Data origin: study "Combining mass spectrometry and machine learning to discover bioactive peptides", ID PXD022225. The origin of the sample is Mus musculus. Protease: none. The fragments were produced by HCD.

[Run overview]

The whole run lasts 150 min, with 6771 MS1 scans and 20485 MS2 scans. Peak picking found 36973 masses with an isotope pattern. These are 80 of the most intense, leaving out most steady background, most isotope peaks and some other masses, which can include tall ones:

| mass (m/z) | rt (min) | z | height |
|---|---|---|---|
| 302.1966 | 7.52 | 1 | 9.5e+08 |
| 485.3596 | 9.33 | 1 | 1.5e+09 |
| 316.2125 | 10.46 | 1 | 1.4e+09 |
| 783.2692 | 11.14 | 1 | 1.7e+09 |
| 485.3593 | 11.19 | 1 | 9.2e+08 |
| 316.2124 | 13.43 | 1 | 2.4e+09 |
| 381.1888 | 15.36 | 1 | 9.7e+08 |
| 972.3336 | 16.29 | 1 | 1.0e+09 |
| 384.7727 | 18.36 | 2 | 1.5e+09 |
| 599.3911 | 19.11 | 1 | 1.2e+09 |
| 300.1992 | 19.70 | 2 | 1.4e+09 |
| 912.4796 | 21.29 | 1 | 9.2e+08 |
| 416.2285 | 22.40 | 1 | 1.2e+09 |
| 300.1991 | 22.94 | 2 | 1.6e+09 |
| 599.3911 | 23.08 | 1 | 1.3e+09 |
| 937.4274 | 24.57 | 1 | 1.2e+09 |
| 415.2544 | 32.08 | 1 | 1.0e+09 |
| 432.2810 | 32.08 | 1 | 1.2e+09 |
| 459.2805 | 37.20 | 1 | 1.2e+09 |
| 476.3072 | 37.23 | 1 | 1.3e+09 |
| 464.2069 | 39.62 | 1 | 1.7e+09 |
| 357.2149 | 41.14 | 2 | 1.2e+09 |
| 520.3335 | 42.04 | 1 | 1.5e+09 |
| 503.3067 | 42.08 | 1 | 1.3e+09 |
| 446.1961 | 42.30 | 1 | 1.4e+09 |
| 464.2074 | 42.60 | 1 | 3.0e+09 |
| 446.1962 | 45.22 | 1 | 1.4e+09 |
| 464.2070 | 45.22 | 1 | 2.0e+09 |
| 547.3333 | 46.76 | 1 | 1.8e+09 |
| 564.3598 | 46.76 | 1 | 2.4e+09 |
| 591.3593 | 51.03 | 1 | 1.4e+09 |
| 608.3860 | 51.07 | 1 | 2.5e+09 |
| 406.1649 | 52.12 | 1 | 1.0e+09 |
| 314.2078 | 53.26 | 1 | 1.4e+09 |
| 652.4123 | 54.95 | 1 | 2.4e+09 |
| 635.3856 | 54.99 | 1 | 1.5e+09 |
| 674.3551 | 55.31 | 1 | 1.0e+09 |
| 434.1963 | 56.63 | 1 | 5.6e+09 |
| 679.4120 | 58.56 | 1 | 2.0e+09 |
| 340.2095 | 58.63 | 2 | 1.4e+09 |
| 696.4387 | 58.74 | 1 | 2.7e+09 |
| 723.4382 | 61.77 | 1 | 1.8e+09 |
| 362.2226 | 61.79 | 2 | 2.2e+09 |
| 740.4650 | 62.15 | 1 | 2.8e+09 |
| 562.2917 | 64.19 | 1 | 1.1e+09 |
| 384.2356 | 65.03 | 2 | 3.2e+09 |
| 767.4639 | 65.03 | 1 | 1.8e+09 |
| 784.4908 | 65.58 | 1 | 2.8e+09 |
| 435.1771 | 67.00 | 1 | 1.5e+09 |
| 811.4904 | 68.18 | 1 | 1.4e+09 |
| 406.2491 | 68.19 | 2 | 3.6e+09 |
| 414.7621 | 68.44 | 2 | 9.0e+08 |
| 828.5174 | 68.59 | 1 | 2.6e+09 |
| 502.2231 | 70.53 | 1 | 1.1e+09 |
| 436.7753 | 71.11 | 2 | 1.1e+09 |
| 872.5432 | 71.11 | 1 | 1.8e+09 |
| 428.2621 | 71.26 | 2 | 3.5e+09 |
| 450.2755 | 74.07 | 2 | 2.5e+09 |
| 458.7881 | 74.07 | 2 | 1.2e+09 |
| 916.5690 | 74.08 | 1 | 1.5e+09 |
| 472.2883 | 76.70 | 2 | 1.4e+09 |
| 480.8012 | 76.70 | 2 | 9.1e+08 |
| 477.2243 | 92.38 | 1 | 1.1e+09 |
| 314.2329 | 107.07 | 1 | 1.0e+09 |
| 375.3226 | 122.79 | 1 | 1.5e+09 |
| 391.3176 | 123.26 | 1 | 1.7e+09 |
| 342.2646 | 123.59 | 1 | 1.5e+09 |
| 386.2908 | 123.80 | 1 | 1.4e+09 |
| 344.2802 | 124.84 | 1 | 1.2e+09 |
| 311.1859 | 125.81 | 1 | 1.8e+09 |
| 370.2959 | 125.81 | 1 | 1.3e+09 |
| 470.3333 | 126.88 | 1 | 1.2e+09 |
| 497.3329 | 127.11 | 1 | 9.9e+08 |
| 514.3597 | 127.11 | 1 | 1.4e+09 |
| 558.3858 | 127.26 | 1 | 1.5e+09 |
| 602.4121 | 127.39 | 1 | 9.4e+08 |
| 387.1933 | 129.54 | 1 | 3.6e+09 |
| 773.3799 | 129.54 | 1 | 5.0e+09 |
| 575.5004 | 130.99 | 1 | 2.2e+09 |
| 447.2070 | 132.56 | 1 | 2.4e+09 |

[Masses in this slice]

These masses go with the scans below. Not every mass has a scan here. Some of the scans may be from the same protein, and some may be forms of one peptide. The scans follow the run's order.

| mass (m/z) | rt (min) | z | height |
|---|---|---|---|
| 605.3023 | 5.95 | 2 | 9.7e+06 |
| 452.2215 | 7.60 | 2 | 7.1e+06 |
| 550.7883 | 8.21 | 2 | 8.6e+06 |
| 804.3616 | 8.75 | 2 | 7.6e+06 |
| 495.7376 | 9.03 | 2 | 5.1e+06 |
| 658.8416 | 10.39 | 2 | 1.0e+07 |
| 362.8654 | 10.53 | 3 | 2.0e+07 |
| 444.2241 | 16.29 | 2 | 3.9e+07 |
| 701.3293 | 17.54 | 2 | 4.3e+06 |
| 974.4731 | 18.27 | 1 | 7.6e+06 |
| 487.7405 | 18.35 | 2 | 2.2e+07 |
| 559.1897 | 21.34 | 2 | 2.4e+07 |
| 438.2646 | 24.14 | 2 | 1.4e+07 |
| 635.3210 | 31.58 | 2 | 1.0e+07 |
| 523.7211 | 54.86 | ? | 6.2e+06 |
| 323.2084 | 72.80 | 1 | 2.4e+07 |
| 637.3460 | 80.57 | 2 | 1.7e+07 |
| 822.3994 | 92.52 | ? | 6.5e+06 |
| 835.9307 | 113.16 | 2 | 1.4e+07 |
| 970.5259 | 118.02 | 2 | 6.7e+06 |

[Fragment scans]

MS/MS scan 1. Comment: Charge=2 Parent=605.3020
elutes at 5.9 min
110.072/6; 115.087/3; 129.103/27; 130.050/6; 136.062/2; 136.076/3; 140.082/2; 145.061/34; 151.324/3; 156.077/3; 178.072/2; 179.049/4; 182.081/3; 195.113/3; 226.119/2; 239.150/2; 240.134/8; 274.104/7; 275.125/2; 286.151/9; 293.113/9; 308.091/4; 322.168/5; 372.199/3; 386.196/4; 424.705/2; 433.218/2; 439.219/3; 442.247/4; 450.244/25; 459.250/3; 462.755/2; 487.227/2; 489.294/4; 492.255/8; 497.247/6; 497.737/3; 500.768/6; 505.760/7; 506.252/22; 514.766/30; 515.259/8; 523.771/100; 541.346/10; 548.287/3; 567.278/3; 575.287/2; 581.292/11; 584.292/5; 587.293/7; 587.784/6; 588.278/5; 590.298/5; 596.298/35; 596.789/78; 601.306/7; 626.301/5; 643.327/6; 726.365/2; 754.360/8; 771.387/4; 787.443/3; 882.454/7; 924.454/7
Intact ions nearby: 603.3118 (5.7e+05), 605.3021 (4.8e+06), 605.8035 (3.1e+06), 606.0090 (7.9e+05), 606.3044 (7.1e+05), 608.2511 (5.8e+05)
Annotated peaks: [(130.05, "b1+"), (136.08, "immonium Y"), (182.08, "y1+"), (286.15, "b2+"), (293.11, "y2-H2O+"), (322.17, "b5++"), (386.20, "b6++"), (439.22, "y3+"), (450.24, "b7++"), (487.23, "b4+"), (505.76, "b8-H2O++"), (506.25, "b8-NH3++"), (514.77, "b8++"), (567.28, "y4+"), (596.30, "p-H2O++"), (596.79, "p-NH3++"), (626.30, "b5-NH3+"), (643.33, "b5+"), (754.36, "b6-NH3+"), (771.39, "b6+"), (882.45, "b7-NH3+"), (924.45, "y7+")]
Best candidate: [Acetyl]-SRSNRQKEY - very high

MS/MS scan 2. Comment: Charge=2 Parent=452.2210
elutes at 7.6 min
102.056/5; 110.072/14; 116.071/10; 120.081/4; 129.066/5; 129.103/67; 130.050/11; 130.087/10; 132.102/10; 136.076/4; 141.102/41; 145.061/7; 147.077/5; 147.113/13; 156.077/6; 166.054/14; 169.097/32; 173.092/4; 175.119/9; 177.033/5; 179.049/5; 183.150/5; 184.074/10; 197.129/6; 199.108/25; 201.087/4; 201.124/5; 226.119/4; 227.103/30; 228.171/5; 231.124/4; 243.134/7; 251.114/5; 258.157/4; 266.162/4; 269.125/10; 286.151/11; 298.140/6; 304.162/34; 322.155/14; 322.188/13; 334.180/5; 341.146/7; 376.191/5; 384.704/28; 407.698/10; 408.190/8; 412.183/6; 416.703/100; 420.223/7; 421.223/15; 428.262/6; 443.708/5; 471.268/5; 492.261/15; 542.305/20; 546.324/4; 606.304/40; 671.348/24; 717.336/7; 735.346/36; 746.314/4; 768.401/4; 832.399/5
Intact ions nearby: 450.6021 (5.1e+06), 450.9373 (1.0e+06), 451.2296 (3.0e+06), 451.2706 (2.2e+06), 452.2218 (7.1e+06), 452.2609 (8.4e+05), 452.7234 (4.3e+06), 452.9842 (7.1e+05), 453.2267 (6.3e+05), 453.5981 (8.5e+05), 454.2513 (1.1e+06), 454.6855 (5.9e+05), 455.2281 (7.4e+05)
Annotated peaks: [(102.06, "immonium E"), (141.10, "a2+"), (166.05, "y1+"), (169.10, "b2+"), (199.11, "int PE-CO"), (227.10, "int PE"), (258.16, "y2-CH4SO+"), (298.14, "b3+"), (322.16, "y2+"), (341.15, "int PEN"), (384.70, "y7-CH4SO++"), (407.70, "y7-H2O++"), (408.19, "y7-NH3++"), (412.18, "b4+"), (416.70, "y7++"), (420.22, "p-CH4SO++"), (421.22, "y3+"), (428.26, "y4-CH4SO+"), (443.71, "p-NH3++"), (492.26, "y4+"), (542.31, "y5-CH4SO+"), (606.30, "y5+"), (671.35, "y6-CH4SO+"), (717.34, "y6-H2O+"), (735.35, "y6+"), (768.40, "y7-CH4SO+"), (832.40, "y7+")]
Best candidate: APENAVRM[Oxidation] - very high

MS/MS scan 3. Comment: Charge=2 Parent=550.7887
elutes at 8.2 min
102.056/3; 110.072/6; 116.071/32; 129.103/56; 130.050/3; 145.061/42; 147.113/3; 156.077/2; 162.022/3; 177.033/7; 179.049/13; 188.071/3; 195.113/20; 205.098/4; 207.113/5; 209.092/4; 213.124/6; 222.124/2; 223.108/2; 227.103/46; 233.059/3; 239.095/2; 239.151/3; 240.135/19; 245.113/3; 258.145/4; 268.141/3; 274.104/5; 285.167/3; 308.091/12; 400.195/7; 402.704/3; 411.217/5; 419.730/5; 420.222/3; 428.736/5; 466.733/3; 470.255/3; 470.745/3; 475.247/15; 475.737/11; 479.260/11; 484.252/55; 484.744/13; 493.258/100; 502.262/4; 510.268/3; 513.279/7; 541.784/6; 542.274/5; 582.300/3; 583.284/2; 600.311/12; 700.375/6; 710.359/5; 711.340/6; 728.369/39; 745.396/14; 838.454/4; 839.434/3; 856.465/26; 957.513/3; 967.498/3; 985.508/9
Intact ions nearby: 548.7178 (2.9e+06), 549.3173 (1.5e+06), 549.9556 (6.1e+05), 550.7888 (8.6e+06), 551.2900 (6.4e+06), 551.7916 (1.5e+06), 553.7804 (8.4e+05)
Annotated peaks: [(102.06, "immonium E"), (116.07, "y1+"), (227.10, "y2-H2O+"), (240.14, "int KE-H2O"), (245.11, "y2+"), (258.15, "int KE"), (268.14, "b2-NH3+"), (285.17, "b2+"), (400.20, "b3+"), (419.73, "b7-H2O++"), (420.22, "b7-NH3++"), (428.74, "b7++"), (484.25, "b8-H2O++"), (484.74, "b8-NH3++"), (493.26, "b8++"), (513.28, "b4+"), (541.78, "p-H2O++"), (542.27, "p-NH3++"), (582.30, "b5-H2O+"), (583.28, "b5-NH3+"), (600.31, "b5+"), (700.38, "a6+"), (710.36, "b6-H2O+"), (711.34, "b6-NH3+"), (728.37, "b6+"), (838.45, "b7-H2O+"), (839.43, "b7-NH3+"), (856.47, "b7+"), (957.51, "a8+"), (967.50, "b8-H2O+"), (985.51, "b8+")]
Best candidate: QRDLSQKEP - very high

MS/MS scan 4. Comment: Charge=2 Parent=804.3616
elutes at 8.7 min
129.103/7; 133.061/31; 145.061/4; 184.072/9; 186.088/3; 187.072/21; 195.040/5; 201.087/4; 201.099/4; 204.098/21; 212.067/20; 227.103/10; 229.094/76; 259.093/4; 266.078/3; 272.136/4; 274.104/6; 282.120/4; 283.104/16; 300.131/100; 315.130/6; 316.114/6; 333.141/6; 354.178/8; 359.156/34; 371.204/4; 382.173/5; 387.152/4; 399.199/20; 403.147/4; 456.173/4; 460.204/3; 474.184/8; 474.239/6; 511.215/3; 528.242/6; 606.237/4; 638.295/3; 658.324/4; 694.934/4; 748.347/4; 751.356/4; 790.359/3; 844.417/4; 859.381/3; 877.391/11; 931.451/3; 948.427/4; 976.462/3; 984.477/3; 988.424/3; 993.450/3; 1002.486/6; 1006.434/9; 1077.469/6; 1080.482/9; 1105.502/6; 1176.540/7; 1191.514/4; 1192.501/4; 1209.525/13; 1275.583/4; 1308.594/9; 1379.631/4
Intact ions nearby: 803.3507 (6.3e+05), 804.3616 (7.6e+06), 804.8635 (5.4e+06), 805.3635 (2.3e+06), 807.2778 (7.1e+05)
Annotated peaks: [(133.06, "y1+"), (145.06, "int SG"), (186.09, "y2-H2O+"), (187.07, "y2-NH3+"), (201.09, "int EA"), (201.10, "a2+"), (204.10, "y2+"), (212.07, "b2-NH3+"), (229.09, "b2+"), (259.09, "int EE"), (272.14, "a3+"), (274.10, "int SGE"), (282.12, "b3-H2O+"), (283.10, "b3-NH3+"), (300.13, "b3+"), (315.13, "y3-H2O+"), (316.11, "y3-NH3+"), (333.14, "y3+"), (371.20, "a4+"), (382.17, "b4-NH3+"), (387.15, "int GEEA"), (399.20, "b4+"), (403.15, "int SGEE"), (511.22, "b5-NH3+"), (528.24, "b5+"), (606.24, "y6+"), (638.30, "b13++"), (844.42, "b8+"), (931.45, "b9+"), (984.48, "b10-H2O+"), (993.45, "y10+"), (1002.49, "b10+"), (1080.48, "y11+"), (1191.51, "y12-H2O+"), (1192.50, "y12-NH3+"), (1209.53, "y12+"), (1275.58, "b13+"), (1308.59, "y13+"), (1379.63, "y14+")]
Best candidate: NNAVESKTSASGEEAN - very high

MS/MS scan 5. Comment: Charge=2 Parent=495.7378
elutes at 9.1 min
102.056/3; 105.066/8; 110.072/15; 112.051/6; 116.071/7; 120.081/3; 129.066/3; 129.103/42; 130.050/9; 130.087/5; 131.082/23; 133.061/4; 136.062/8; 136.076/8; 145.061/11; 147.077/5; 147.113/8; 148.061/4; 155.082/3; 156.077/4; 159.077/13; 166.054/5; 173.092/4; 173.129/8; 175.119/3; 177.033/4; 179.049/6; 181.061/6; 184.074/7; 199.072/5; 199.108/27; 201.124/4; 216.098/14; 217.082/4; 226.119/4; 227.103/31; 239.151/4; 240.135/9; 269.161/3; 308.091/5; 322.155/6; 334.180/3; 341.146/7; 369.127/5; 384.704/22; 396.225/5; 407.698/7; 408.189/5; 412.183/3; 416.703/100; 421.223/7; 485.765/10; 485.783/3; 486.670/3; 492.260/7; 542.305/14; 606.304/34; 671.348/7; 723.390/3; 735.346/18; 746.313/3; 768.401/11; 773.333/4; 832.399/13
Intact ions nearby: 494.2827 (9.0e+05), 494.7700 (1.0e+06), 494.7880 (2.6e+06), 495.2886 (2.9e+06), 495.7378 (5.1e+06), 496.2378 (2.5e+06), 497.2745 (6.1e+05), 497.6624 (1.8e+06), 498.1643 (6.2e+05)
Relative to scan 2, this peptide measures about 87.03 Da heavier. Shared peaks include that scan's y1+, y2+, y3+, y4+, y5+, y6+, y7+ and y7++.
Annotated peaks: [(102.06, "immonium E"), (131.08, "a2+"), (159.08, "b2+"), (166.05, "y1+"), (322.16, "y2+"), (341.15, "int PEN"), (384.70, "y7-CH4SO++"), (407.70, "y7-H2O++"), (408.19, "y7-NH3++"), (412.18, "int APEN"), (416.70, "y7++"), (421.22, "y3+"), (492.26, "y4+"), (542.31, "y5-CH4SO+"), (606.30, "y5+"), (671.35, "y6-CH4SO+"), (735.35, "y6+"), (768.40, "y7-CH4SO+"), (832.40, "y7+")]
Best candidate: SAPENAVRM[Oxidation] - very high

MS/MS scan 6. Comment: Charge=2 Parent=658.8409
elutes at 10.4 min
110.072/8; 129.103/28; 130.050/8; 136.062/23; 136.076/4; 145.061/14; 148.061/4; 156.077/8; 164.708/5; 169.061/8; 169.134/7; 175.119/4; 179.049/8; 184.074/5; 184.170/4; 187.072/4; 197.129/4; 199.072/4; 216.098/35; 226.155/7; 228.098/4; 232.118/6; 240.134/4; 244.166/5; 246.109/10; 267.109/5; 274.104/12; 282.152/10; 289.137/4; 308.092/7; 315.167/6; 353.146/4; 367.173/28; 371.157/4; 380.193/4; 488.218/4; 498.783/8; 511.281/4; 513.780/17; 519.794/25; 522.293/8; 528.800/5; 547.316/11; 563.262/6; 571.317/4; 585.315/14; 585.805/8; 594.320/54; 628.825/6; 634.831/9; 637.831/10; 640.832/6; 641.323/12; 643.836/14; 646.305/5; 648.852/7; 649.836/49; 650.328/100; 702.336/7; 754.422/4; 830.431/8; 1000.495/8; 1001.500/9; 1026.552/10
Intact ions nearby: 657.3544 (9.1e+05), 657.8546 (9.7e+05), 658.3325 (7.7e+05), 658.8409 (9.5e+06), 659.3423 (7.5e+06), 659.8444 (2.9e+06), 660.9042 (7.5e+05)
Annotated peaks: [(130.05, "b1+"), (145.06, "int GS"), (148.06, "y1+"), (169.06, "b2-H2O+"), (169.13, "int PV-CO"), (187.07, "b2+"), (197.13, "int PV"), (246.11, "a3+"), (274.10, "b3+"), (353.15, "b4-H2O+"), (371.16, "b4+"), (511.28, "b9-NH3++"), (513.78, "y8-NH3++"), (519.79, "b9++"), (522.29, "y8++"), (563.26, "y4+"), (585.32, "b10++"), (585.81, "y10-NH3++"), (594.32, "y10++"), (649.84, "p-H2O++"), (650.33, "p-NH3++"), (702.34, "y5-NH3+"), (754.42, "b7+"), (830.43, "y6-NH3+"), (1026.55, "y8-NH3+")]
Best candidate: [Acetyl]-SGSPVKRQRME - very high

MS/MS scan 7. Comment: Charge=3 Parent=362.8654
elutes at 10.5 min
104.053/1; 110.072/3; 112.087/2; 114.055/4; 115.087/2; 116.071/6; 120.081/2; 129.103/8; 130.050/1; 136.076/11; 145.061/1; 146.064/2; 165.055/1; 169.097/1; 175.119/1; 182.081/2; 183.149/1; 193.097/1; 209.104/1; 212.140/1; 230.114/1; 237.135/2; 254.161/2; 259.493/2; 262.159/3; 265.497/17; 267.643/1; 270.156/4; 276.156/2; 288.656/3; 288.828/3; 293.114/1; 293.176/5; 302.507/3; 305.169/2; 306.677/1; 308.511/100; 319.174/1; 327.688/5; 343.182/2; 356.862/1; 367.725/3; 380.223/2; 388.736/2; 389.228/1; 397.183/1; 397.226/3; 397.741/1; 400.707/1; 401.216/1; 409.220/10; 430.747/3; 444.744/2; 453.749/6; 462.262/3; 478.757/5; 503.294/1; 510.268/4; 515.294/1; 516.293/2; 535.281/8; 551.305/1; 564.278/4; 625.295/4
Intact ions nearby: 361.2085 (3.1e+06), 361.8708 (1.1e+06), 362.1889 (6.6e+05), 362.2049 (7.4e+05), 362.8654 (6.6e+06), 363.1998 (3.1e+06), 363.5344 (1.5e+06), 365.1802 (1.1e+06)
Annotated peaks: [(112.09, "immonium R-NH3"), (114.06, "b1+"), (136.08, "immonium Y"), (182.08, "y1+"), (262.16, "b4++"), (270.16, "b2+"), (293.11, "y2-H2O+"), (356.86, "p-H2O+++"), (380.22, "b6-NH3++"), (388.74, "b6++"), (400.71, "y6-NH3++"), (409.22, "y6++"), (444.74, "b7-NH3++"), (478.76, "y7-NH3++"), (564.28, "y4+")]
Best candidate: [Acetyl]-ARPRPREY - moderate

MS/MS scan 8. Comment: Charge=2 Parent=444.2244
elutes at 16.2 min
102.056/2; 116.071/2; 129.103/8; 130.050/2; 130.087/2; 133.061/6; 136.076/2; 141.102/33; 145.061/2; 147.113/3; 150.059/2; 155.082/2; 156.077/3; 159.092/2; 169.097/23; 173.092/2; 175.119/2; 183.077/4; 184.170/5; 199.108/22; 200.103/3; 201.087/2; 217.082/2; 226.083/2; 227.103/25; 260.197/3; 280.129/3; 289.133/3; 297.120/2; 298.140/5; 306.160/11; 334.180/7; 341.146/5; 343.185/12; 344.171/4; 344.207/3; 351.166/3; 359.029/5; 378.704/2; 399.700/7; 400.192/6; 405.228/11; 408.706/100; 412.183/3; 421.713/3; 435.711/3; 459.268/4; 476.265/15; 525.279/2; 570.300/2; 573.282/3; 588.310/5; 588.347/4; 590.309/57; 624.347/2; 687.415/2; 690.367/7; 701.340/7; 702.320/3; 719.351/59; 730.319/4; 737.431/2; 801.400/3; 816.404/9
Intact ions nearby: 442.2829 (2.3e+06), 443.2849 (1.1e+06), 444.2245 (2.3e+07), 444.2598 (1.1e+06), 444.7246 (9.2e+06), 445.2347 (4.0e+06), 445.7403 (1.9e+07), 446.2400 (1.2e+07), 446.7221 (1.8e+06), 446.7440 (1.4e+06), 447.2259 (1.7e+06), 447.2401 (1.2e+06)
Relative to scan 2, the neutral mass is about 15.99 Da lighter. The peaks in common include that scan's b2+, b3+ and b4+. Moved by the same mass: scan 2's y1+ to 150.06, y2+ to 306.16, y3+ to 405.23, y4+ to 476.27, y5+ to 590.31.
Annotated peaks: [(102.06, "immonium E"), (141.10, "a2+"), (150.06, "y1+"), (169.10, "b2+"), (199.11, "int PE-CO"), (227.10, "int PE"), (280.13, "b3-H2O+"), (289.13, "y2-NH3+"), (298.14, "b3+"), (306.16, "y2+"), (341.15, "int PEN"), (399.70, "y7-H2O++"), (400.19, "y7-NH3++"), (405.23, "y3+"), (408.71, "y7++"), (412.18, "b4+"), (435.71, "p-NH3++"), (476.27, "y4+"), (573.28, "y5-NH3+"), (590.31, "y5+"), (701.34, "y6-H2O+"), (702.32, "y6-NH3+"), (719.35, "y6+"), (816.40, "y7+")]
Best candidate: APENAVRM - very high

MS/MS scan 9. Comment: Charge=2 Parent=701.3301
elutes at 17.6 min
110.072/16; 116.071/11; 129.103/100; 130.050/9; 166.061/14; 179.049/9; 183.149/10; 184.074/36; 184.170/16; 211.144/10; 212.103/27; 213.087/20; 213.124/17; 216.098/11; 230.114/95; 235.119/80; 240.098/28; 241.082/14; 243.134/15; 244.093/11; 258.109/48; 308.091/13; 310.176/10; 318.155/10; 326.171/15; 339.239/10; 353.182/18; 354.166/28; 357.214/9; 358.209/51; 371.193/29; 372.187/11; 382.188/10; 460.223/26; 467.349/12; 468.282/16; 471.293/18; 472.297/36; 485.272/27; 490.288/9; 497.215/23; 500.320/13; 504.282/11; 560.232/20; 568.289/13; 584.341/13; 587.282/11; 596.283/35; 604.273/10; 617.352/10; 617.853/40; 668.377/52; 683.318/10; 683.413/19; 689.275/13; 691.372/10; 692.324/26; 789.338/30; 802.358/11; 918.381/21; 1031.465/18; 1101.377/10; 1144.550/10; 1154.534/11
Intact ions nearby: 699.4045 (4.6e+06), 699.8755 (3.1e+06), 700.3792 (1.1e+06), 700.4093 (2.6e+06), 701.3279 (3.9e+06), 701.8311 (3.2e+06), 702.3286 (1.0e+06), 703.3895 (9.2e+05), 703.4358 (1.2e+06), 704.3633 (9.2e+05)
Annotated peaks: [(212.10, "y2-H2O+"), (213.09, "y2-NH3+"), (230.11, "y2+"), (240.10, "b2-H2O+"), (241.08, "b2-NH3+"), (258.11, "b2+"), (353.18, "b3-H2O+"), (354.17, "b3-NH3+"), (371.19, "b3+"), (587.28, "y6+"), (692.32, "p-H2O++"), (789.34, "y8+"), (918.38, "y9+"), (1031.47, "y10+"), (1144.55, "y11+"), (1154.53, "b11-H2O+")]
Best candidate: QEILESDGKGDPN - very high

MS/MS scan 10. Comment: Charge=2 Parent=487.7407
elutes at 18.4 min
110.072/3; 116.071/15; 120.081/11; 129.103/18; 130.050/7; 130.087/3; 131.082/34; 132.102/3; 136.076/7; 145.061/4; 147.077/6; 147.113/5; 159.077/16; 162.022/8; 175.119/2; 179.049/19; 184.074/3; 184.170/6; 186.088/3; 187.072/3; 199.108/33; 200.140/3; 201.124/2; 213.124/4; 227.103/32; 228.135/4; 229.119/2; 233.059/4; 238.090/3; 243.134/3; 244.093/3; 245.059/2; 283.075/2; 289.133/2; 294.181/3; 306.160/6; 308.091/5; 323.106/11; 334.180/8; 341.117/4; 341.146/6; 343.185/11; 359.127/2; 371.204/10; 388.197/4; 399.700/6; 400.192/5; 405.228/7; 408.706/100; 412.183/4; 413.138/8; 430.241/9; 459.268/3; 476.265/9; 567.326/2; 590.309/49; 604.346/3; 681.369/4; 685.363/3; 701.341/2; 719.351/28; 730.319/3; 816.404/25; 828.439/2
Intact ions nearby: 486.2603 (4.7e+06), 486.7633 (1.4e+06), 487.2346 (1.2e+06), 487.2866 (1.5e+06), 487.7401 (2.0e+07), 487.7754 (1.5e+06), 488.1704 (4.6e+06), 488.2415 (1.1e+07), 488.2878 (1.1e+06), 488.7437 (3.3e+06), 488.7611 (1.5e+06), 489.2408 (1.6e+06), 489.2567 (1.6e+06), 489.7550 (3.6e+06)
Relative to scan 5, this peptide measures about 15.99 Da lighter. Recurring here: scan 5's b2+. Moved by the same mass: scan 5's y2+ to 306.16, y3+ to 405.23, y4+ to 476.27, y5+ to 590.31, y6+ to 719.35.
Annotated peaks: [(131.08, "a2+"), (159.08, "b2+"), (186.09, "int NA"), (199.11, "int PE-CO"), (227.10, "int PE"), (228.14, "a3+"), (244.09, "int EN"), (289.13, "y2-NH3+"), (306.16, "y2+"), (341.15, "int PEN"), (399.70, "y7-H2O++"), (400.19, "y7-NH3++"), (405.23, "y3+"), (408.71, "y7++"), (412.18, "int APEN"), (476.27, "y4+"), (590.31, "y5+"), (701.34, "y6-H2O+"), (719.35, "y6+"), (816.40, "y7+")]
Best candidate: SAPENAVRM - very high

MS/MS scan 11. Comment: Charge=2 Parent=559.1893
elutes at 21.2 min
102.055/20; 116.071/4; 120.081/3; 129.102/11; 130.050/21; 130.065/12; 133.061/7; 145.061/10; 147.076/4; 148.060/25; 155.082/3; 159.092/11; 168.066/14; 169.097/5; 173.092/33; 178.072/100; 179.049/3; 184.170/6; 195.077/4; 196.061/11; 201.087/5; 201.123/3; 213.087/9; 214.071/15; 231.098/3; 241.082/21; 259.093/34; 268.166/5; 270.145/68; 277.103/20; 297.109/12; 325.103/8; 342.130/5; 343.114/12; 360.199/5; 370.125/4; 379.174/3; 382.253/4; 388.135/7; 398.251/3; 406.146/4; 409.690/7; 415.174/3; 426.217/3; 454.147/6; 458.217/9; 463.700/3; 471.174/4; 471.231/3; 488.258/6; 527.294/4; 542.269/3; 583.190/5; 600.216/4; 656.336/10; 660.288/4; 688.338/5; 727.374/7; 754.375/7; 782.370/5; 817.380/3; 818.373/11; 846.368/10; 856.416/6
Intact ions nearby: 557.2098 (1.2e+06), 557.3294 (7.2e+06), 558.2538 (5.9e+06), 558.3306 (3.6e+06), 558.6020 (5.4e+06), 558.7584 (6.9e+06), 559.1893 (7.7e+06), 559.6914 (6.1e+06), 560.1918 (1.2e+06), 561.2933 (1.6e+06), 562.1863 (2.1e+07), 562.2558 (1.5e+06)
Annotated peaks: -
Best candidate: no reliable match

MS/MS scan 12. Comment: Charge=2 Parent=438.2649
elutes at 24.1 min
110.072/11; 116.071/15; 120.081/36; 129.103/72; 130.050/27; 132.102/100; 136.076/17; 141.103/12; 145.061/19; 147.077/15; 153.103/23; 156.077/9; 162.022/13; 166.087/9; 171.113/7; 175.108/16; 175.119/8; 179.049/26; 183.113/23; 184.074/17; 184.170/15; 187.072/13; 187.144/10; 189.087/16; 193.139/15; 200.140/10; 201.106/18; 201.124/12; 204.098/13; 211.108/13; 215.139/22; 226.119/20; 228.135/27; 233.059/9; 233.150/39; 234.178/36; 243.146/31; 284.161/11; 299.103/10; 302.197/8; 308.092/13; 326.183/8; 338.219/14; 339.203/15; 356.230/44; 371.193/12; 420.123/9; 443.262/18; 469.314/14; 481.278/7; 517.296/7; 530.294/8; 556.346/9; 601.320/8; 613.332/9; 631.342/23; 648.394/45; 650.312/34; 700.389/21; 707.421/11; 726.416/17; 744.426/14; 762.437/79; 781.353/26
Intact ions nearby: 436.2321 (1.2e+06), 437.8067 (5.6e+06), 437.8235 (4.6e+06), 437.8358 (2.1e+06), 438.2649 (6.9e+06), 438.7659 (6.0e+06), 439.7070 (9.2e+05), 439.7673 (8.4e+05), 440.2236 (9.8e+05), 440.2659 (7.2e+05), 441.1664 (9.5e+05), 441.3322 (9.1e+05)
Annotated peaks: [(132.10, "y1+"), (200.14, "a2+"), (211.11, "b2-NH3+"), (215.14, "y2-H2O+"), (228.14, "b2+"), (233.15, "y2+"), (338.22, "b3-H2O+"), (339.20, "b3-NH3+"), (356.23, "b3+"), (443.26, "int NKIS"), (469.31, "b4+"), (556.35, "b5+"), (648.39, "y6+"), (726.42, "b7-H2O+"), (744.43, "b7+"), (762.44, "y7+")]
Best candidate: INKISSTL - very high

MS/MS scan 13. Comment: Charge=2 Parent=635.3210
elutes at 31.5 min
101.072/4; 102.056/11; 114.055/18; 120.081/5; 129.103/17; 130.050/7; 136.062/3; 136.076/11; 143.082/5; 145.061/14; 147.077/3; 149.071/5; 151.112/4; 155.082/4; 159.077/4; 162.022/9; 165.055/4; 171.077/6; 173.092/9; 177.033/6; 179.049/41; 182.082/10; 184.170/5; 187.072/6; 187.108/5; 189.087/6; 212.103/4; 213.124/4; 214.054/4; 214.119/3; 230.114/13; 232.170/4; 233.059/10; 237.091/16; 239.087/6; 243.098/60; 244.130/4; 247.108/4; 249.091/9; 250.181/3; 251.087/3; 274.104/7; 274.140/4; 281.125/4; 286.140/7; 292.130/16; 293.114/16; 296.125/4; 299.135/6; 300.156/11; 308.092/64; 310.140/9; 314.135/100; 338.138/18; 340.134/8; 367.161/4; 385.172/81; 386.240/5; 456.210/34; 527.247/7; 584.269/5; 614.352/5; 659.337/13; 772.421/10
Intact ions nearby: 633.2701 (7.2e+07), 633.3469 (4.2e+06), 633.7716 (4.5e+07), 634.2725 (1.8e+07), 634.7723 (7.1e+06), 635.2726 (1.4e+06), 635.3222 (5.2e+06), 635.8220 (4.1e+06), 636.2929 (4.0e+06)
Annotated peaks: [(101.07, "immonium Q"), (136.08, "immonium Y"), (159.08, "b2+"), (182.08, "y1+"), (286.14, "b6-NH3++"), (292.13, "y2-H2O+"), (293.11, "y2-NH3+"), (310.14, "y2+"), (386.24, "b4+"), (659.34, "b7+"), (772.42, "b8+")]
Best candidate: SAKVSDAISTQY - high

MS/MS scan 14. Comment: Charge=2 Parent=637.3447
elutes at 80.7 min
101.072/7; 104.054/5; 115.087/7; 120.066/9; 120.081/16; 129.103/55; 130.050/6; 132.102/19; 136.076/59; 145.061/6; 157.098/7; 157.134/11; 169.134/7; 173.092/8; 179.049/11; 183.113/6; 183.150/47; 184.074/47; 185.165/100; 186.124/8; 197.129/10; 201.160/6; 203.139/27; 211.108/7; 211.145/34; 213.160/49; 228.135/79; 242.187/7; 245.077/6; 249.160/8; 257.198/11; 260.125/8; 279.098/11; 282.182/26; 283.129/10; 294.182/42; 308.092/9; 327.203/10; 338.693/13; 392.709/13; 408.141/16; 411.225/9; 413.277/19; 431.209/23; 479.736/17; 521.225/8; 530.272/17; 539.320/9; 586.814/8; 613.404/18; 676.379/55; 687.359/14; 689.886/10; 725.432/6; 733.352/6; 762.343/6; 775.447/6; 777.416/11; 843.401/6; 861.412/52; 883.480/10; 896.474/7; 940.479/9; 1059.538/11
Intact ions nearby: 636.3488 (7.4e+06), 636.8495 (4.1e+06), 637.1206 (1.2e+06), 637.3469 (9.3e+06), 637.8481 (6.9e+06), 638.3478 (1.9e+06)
Annotated peaks: [(101.07, "immonium Q"), (120.08, "immonium F"), (129.10, "a2+"), (132.10, "y1+"), (157.10, "b2+"), (186.12, "a3+"), (203.14, "y2+"), (282.18, "int PLA"), (413.28, "y4+"), (431.21, "b8++"), (479.74, "b9++"), (733.35, "b7+"), (843.40, "b8-H2O+"), (861.41, "b8+")]
Best candidate: VGGKDFEQPLAI - very high

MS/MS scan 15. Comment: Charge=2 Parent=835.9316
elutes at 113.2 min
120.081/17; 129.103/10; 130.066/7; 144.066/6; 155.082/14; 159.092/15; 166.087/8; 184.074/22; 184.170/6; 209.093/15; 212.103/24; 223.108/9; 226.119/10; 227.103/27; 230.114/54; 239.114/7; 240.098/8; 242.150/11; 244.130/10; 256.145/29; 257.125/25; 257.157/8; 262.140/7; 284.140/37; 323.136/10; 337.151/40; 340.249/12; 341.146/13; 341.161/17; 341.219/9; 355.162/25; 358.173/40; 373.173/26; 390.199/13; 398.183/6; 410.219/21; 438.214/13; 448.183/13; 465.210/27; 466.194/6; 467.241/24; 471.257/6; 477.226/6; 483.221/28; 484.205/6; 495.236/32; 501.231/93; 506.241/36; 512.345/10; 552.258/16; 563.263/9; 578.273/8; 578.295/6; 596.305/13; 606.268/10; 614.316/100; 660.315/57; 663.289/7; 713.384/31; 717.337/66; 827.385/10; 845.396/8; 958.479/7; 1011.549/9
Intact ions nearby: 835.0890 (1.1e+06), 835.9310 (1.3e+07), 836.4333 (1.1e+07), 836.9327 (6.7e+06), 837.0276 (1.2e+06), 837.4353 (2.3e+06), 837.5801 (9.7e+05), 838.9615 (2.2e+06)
Annotated peaks: [(120.08, "immonium F"), (144.07, "b1+"), (155.08, "int GP"), (159.09, "immonium W"), (166.09, "y1+"), (212.10, "int GPG"), (223.11, "y2+"), (227.10, "b2-H2O+"), (230.11, "int TQ"), (242.15, "int QI"), (256.15, "int PW-CO"), (257.13, "int QQ"), (284.14, "int PW"), (341.16, "int GPW"), (341.22, "int QIV"), (355.16, "b3-H2O+"), (358.17, "int TQQ"), (373.17, "b3+"), (398.18, "int GPWG"), (438.21, "int PGPW"), (471.26, "int TQQI"), (483.22, "b4-H2O+"), (484.21, "b4-NH3+"), (495.24, "int PGPWG"), (501.23, "b4+"), (506.24, "y4+"), (563.26, "y5+"), (596.31, "b5-H2O+"), (614.32, "b5+"), (660.32, "y6+"), (713.38, "b6+"), (717.34, "y7+"), (845.40, "y8+"), (958.48, "y9+"), (1011.55, "b9+")]
Best candidate: [Acetyl]-TTQQIVLQGPGPWGF - very high

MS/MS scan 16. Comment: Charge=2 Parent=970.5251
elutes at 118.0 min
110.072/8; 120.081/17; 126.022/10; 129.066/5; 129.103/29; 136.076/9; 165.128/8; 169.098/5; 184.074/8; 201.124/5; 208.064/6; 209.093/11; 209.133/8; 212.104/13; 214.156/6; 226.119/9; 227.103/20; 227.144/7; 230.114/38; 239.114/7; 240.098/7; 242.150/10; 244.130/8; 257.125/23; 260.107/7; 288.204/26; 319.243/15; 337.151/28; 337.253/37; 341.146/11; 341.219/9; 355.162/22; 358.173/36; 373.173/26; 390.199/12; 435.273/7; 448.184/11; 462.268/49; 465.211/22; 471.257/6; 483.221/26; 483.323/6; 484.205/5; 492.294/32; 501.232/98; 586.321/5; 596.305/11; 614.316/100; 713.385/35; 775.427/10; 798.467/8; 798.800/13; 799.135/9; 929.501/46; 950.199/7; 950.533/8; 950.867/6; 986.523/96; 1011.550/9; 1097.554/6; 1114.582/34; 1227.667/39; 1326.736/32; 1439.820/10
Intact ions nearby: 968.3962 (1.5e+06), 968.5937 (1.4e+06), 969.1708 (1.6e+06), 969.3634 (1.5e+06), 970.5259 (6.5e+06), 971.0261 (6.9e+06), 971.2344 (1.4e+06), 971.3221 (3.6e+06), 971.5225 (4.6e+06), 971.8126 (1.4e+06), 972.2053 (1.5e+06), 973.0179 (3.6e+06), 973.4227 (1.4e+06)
Relative to scan 15, the neutral mass is about 269.19 Da heavier. Recurring here: scan 15's b3+, b4+, b5+, b6+ and b9+. Moved by the same mass: scan 15's y1+ to 435.27 (y3+ here), y2+ to 492.29 (y4+ here), y4+ to 775.43 (y6+ here), y6+ to 929.50 (y8+ here), y7+ to 986.52 (y9+ here).
Annotated peaks: [(120.08, "immonium F"), (212.10, "int GPG"), (214.16, "int QI-CO"), (227.10, "b2-H2O+"), (230.11, "int TQ"), (242.15, "int QI"), (257.13, "int QQ"), (288.20, "y2+"), (341.22, "int QIV"), (355.16, "b3-H2O+"), (358.17, "int TQQ"), (373.17, "b3+"), (435.27, "y3+"), (471.26, "int TQQI"), (483.22, "b4-H2O+"), (484.21, "b4-NH3+"), (492.29, "y4+"), (501.23, "b4+"), (586.32, "a5+"), (596.31, "b5-H2O+"), (614.32, "b5+"), (713.39, "b6+"), (775.43, "y6+"), (929.50, "y8+"), (986.52, "y9+"), (1011.55, "b9+"), (1097.55, "y10-NH3+"), (1114.58, "y10+"), (1227.67, "y11+"), (1326.74, "y12+"), (1439.82, "y13+")]
Best candidate: [Acetyl]-TTQQIVLQGPGPWGFRL - very high

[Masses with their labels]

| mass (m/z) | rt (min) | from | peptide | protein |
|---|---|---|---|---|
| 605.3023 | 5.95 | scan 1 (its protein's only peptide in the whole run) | [Acetyl]-SRSNRQKEY | Hdgf (rests on one peptide) |
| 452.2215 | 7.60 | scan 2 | APENAVRM[Oxidation] | Grcc10 |
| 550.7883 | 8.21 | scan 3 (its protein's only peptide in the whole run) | QRDLSQKEP | Shpk (rests on one peptide) |
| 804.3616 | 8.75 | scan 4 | NNAVESKTSASGEEAN | Pdlim1 |
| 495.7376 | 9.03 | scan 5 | SAPENAVRM[Oxidation] | Grcc10 |
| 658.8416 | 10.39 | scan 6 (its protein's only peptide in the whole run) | [Acetyl]-SGSPVKRQRME | Taldo1 (rests on one peptide) |
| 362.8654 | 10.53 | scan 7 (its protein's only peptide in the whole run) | [Acetyl]-ARPRPREY (uncertain) | Hdgfl3, if the peptide is right (rests on one peptide) |
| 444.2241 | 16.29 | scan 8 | APENAVRM | Grcc10 |
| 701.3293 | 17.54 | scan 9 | QEILESDGKGDPN | Pdlim1 |
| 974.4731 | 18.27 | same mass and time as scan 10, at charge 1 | SAPENAVRM | Grcc10 |
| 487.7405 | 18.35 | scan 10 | SAPENAVRM | Grcc10 |
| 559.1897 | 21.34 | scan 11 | no label | - |
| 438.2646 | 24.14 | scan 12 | INKISSTL | Krtcap2 |
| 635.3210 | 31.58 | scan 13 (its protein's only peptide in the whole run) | SAKVSDAISTQY | Sdha (rests on one peptide) |
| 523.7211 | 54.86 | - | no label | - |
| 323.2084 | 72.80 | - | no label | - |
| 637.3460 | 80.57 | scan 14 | VGGKDFEQPLAI | Pdlim1 |
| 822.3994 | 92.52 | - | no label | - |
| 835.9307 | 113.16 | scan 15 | [Acetyl]-TTQQIVLQGPGPWGF | Pdlim1 |
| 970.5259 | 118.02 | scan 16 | [Acetyl]-TTQQIVLQGPGPWGFRL | Pdlim1 |

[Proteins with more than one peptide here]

- Scans 2, 5, 8 and 10: 2 peptides of Protein C10 (Grcc10, O35127). These scans cover residues 28-36 of its 126 residues.
- Scans 4, 9, 14, 15 and 16: 5 peptides of PDZ and LIM domain protein 1 (Pdlim1, O70400). These scans cover residues 2-30, 158-173 and 218-230 of its 327 residues.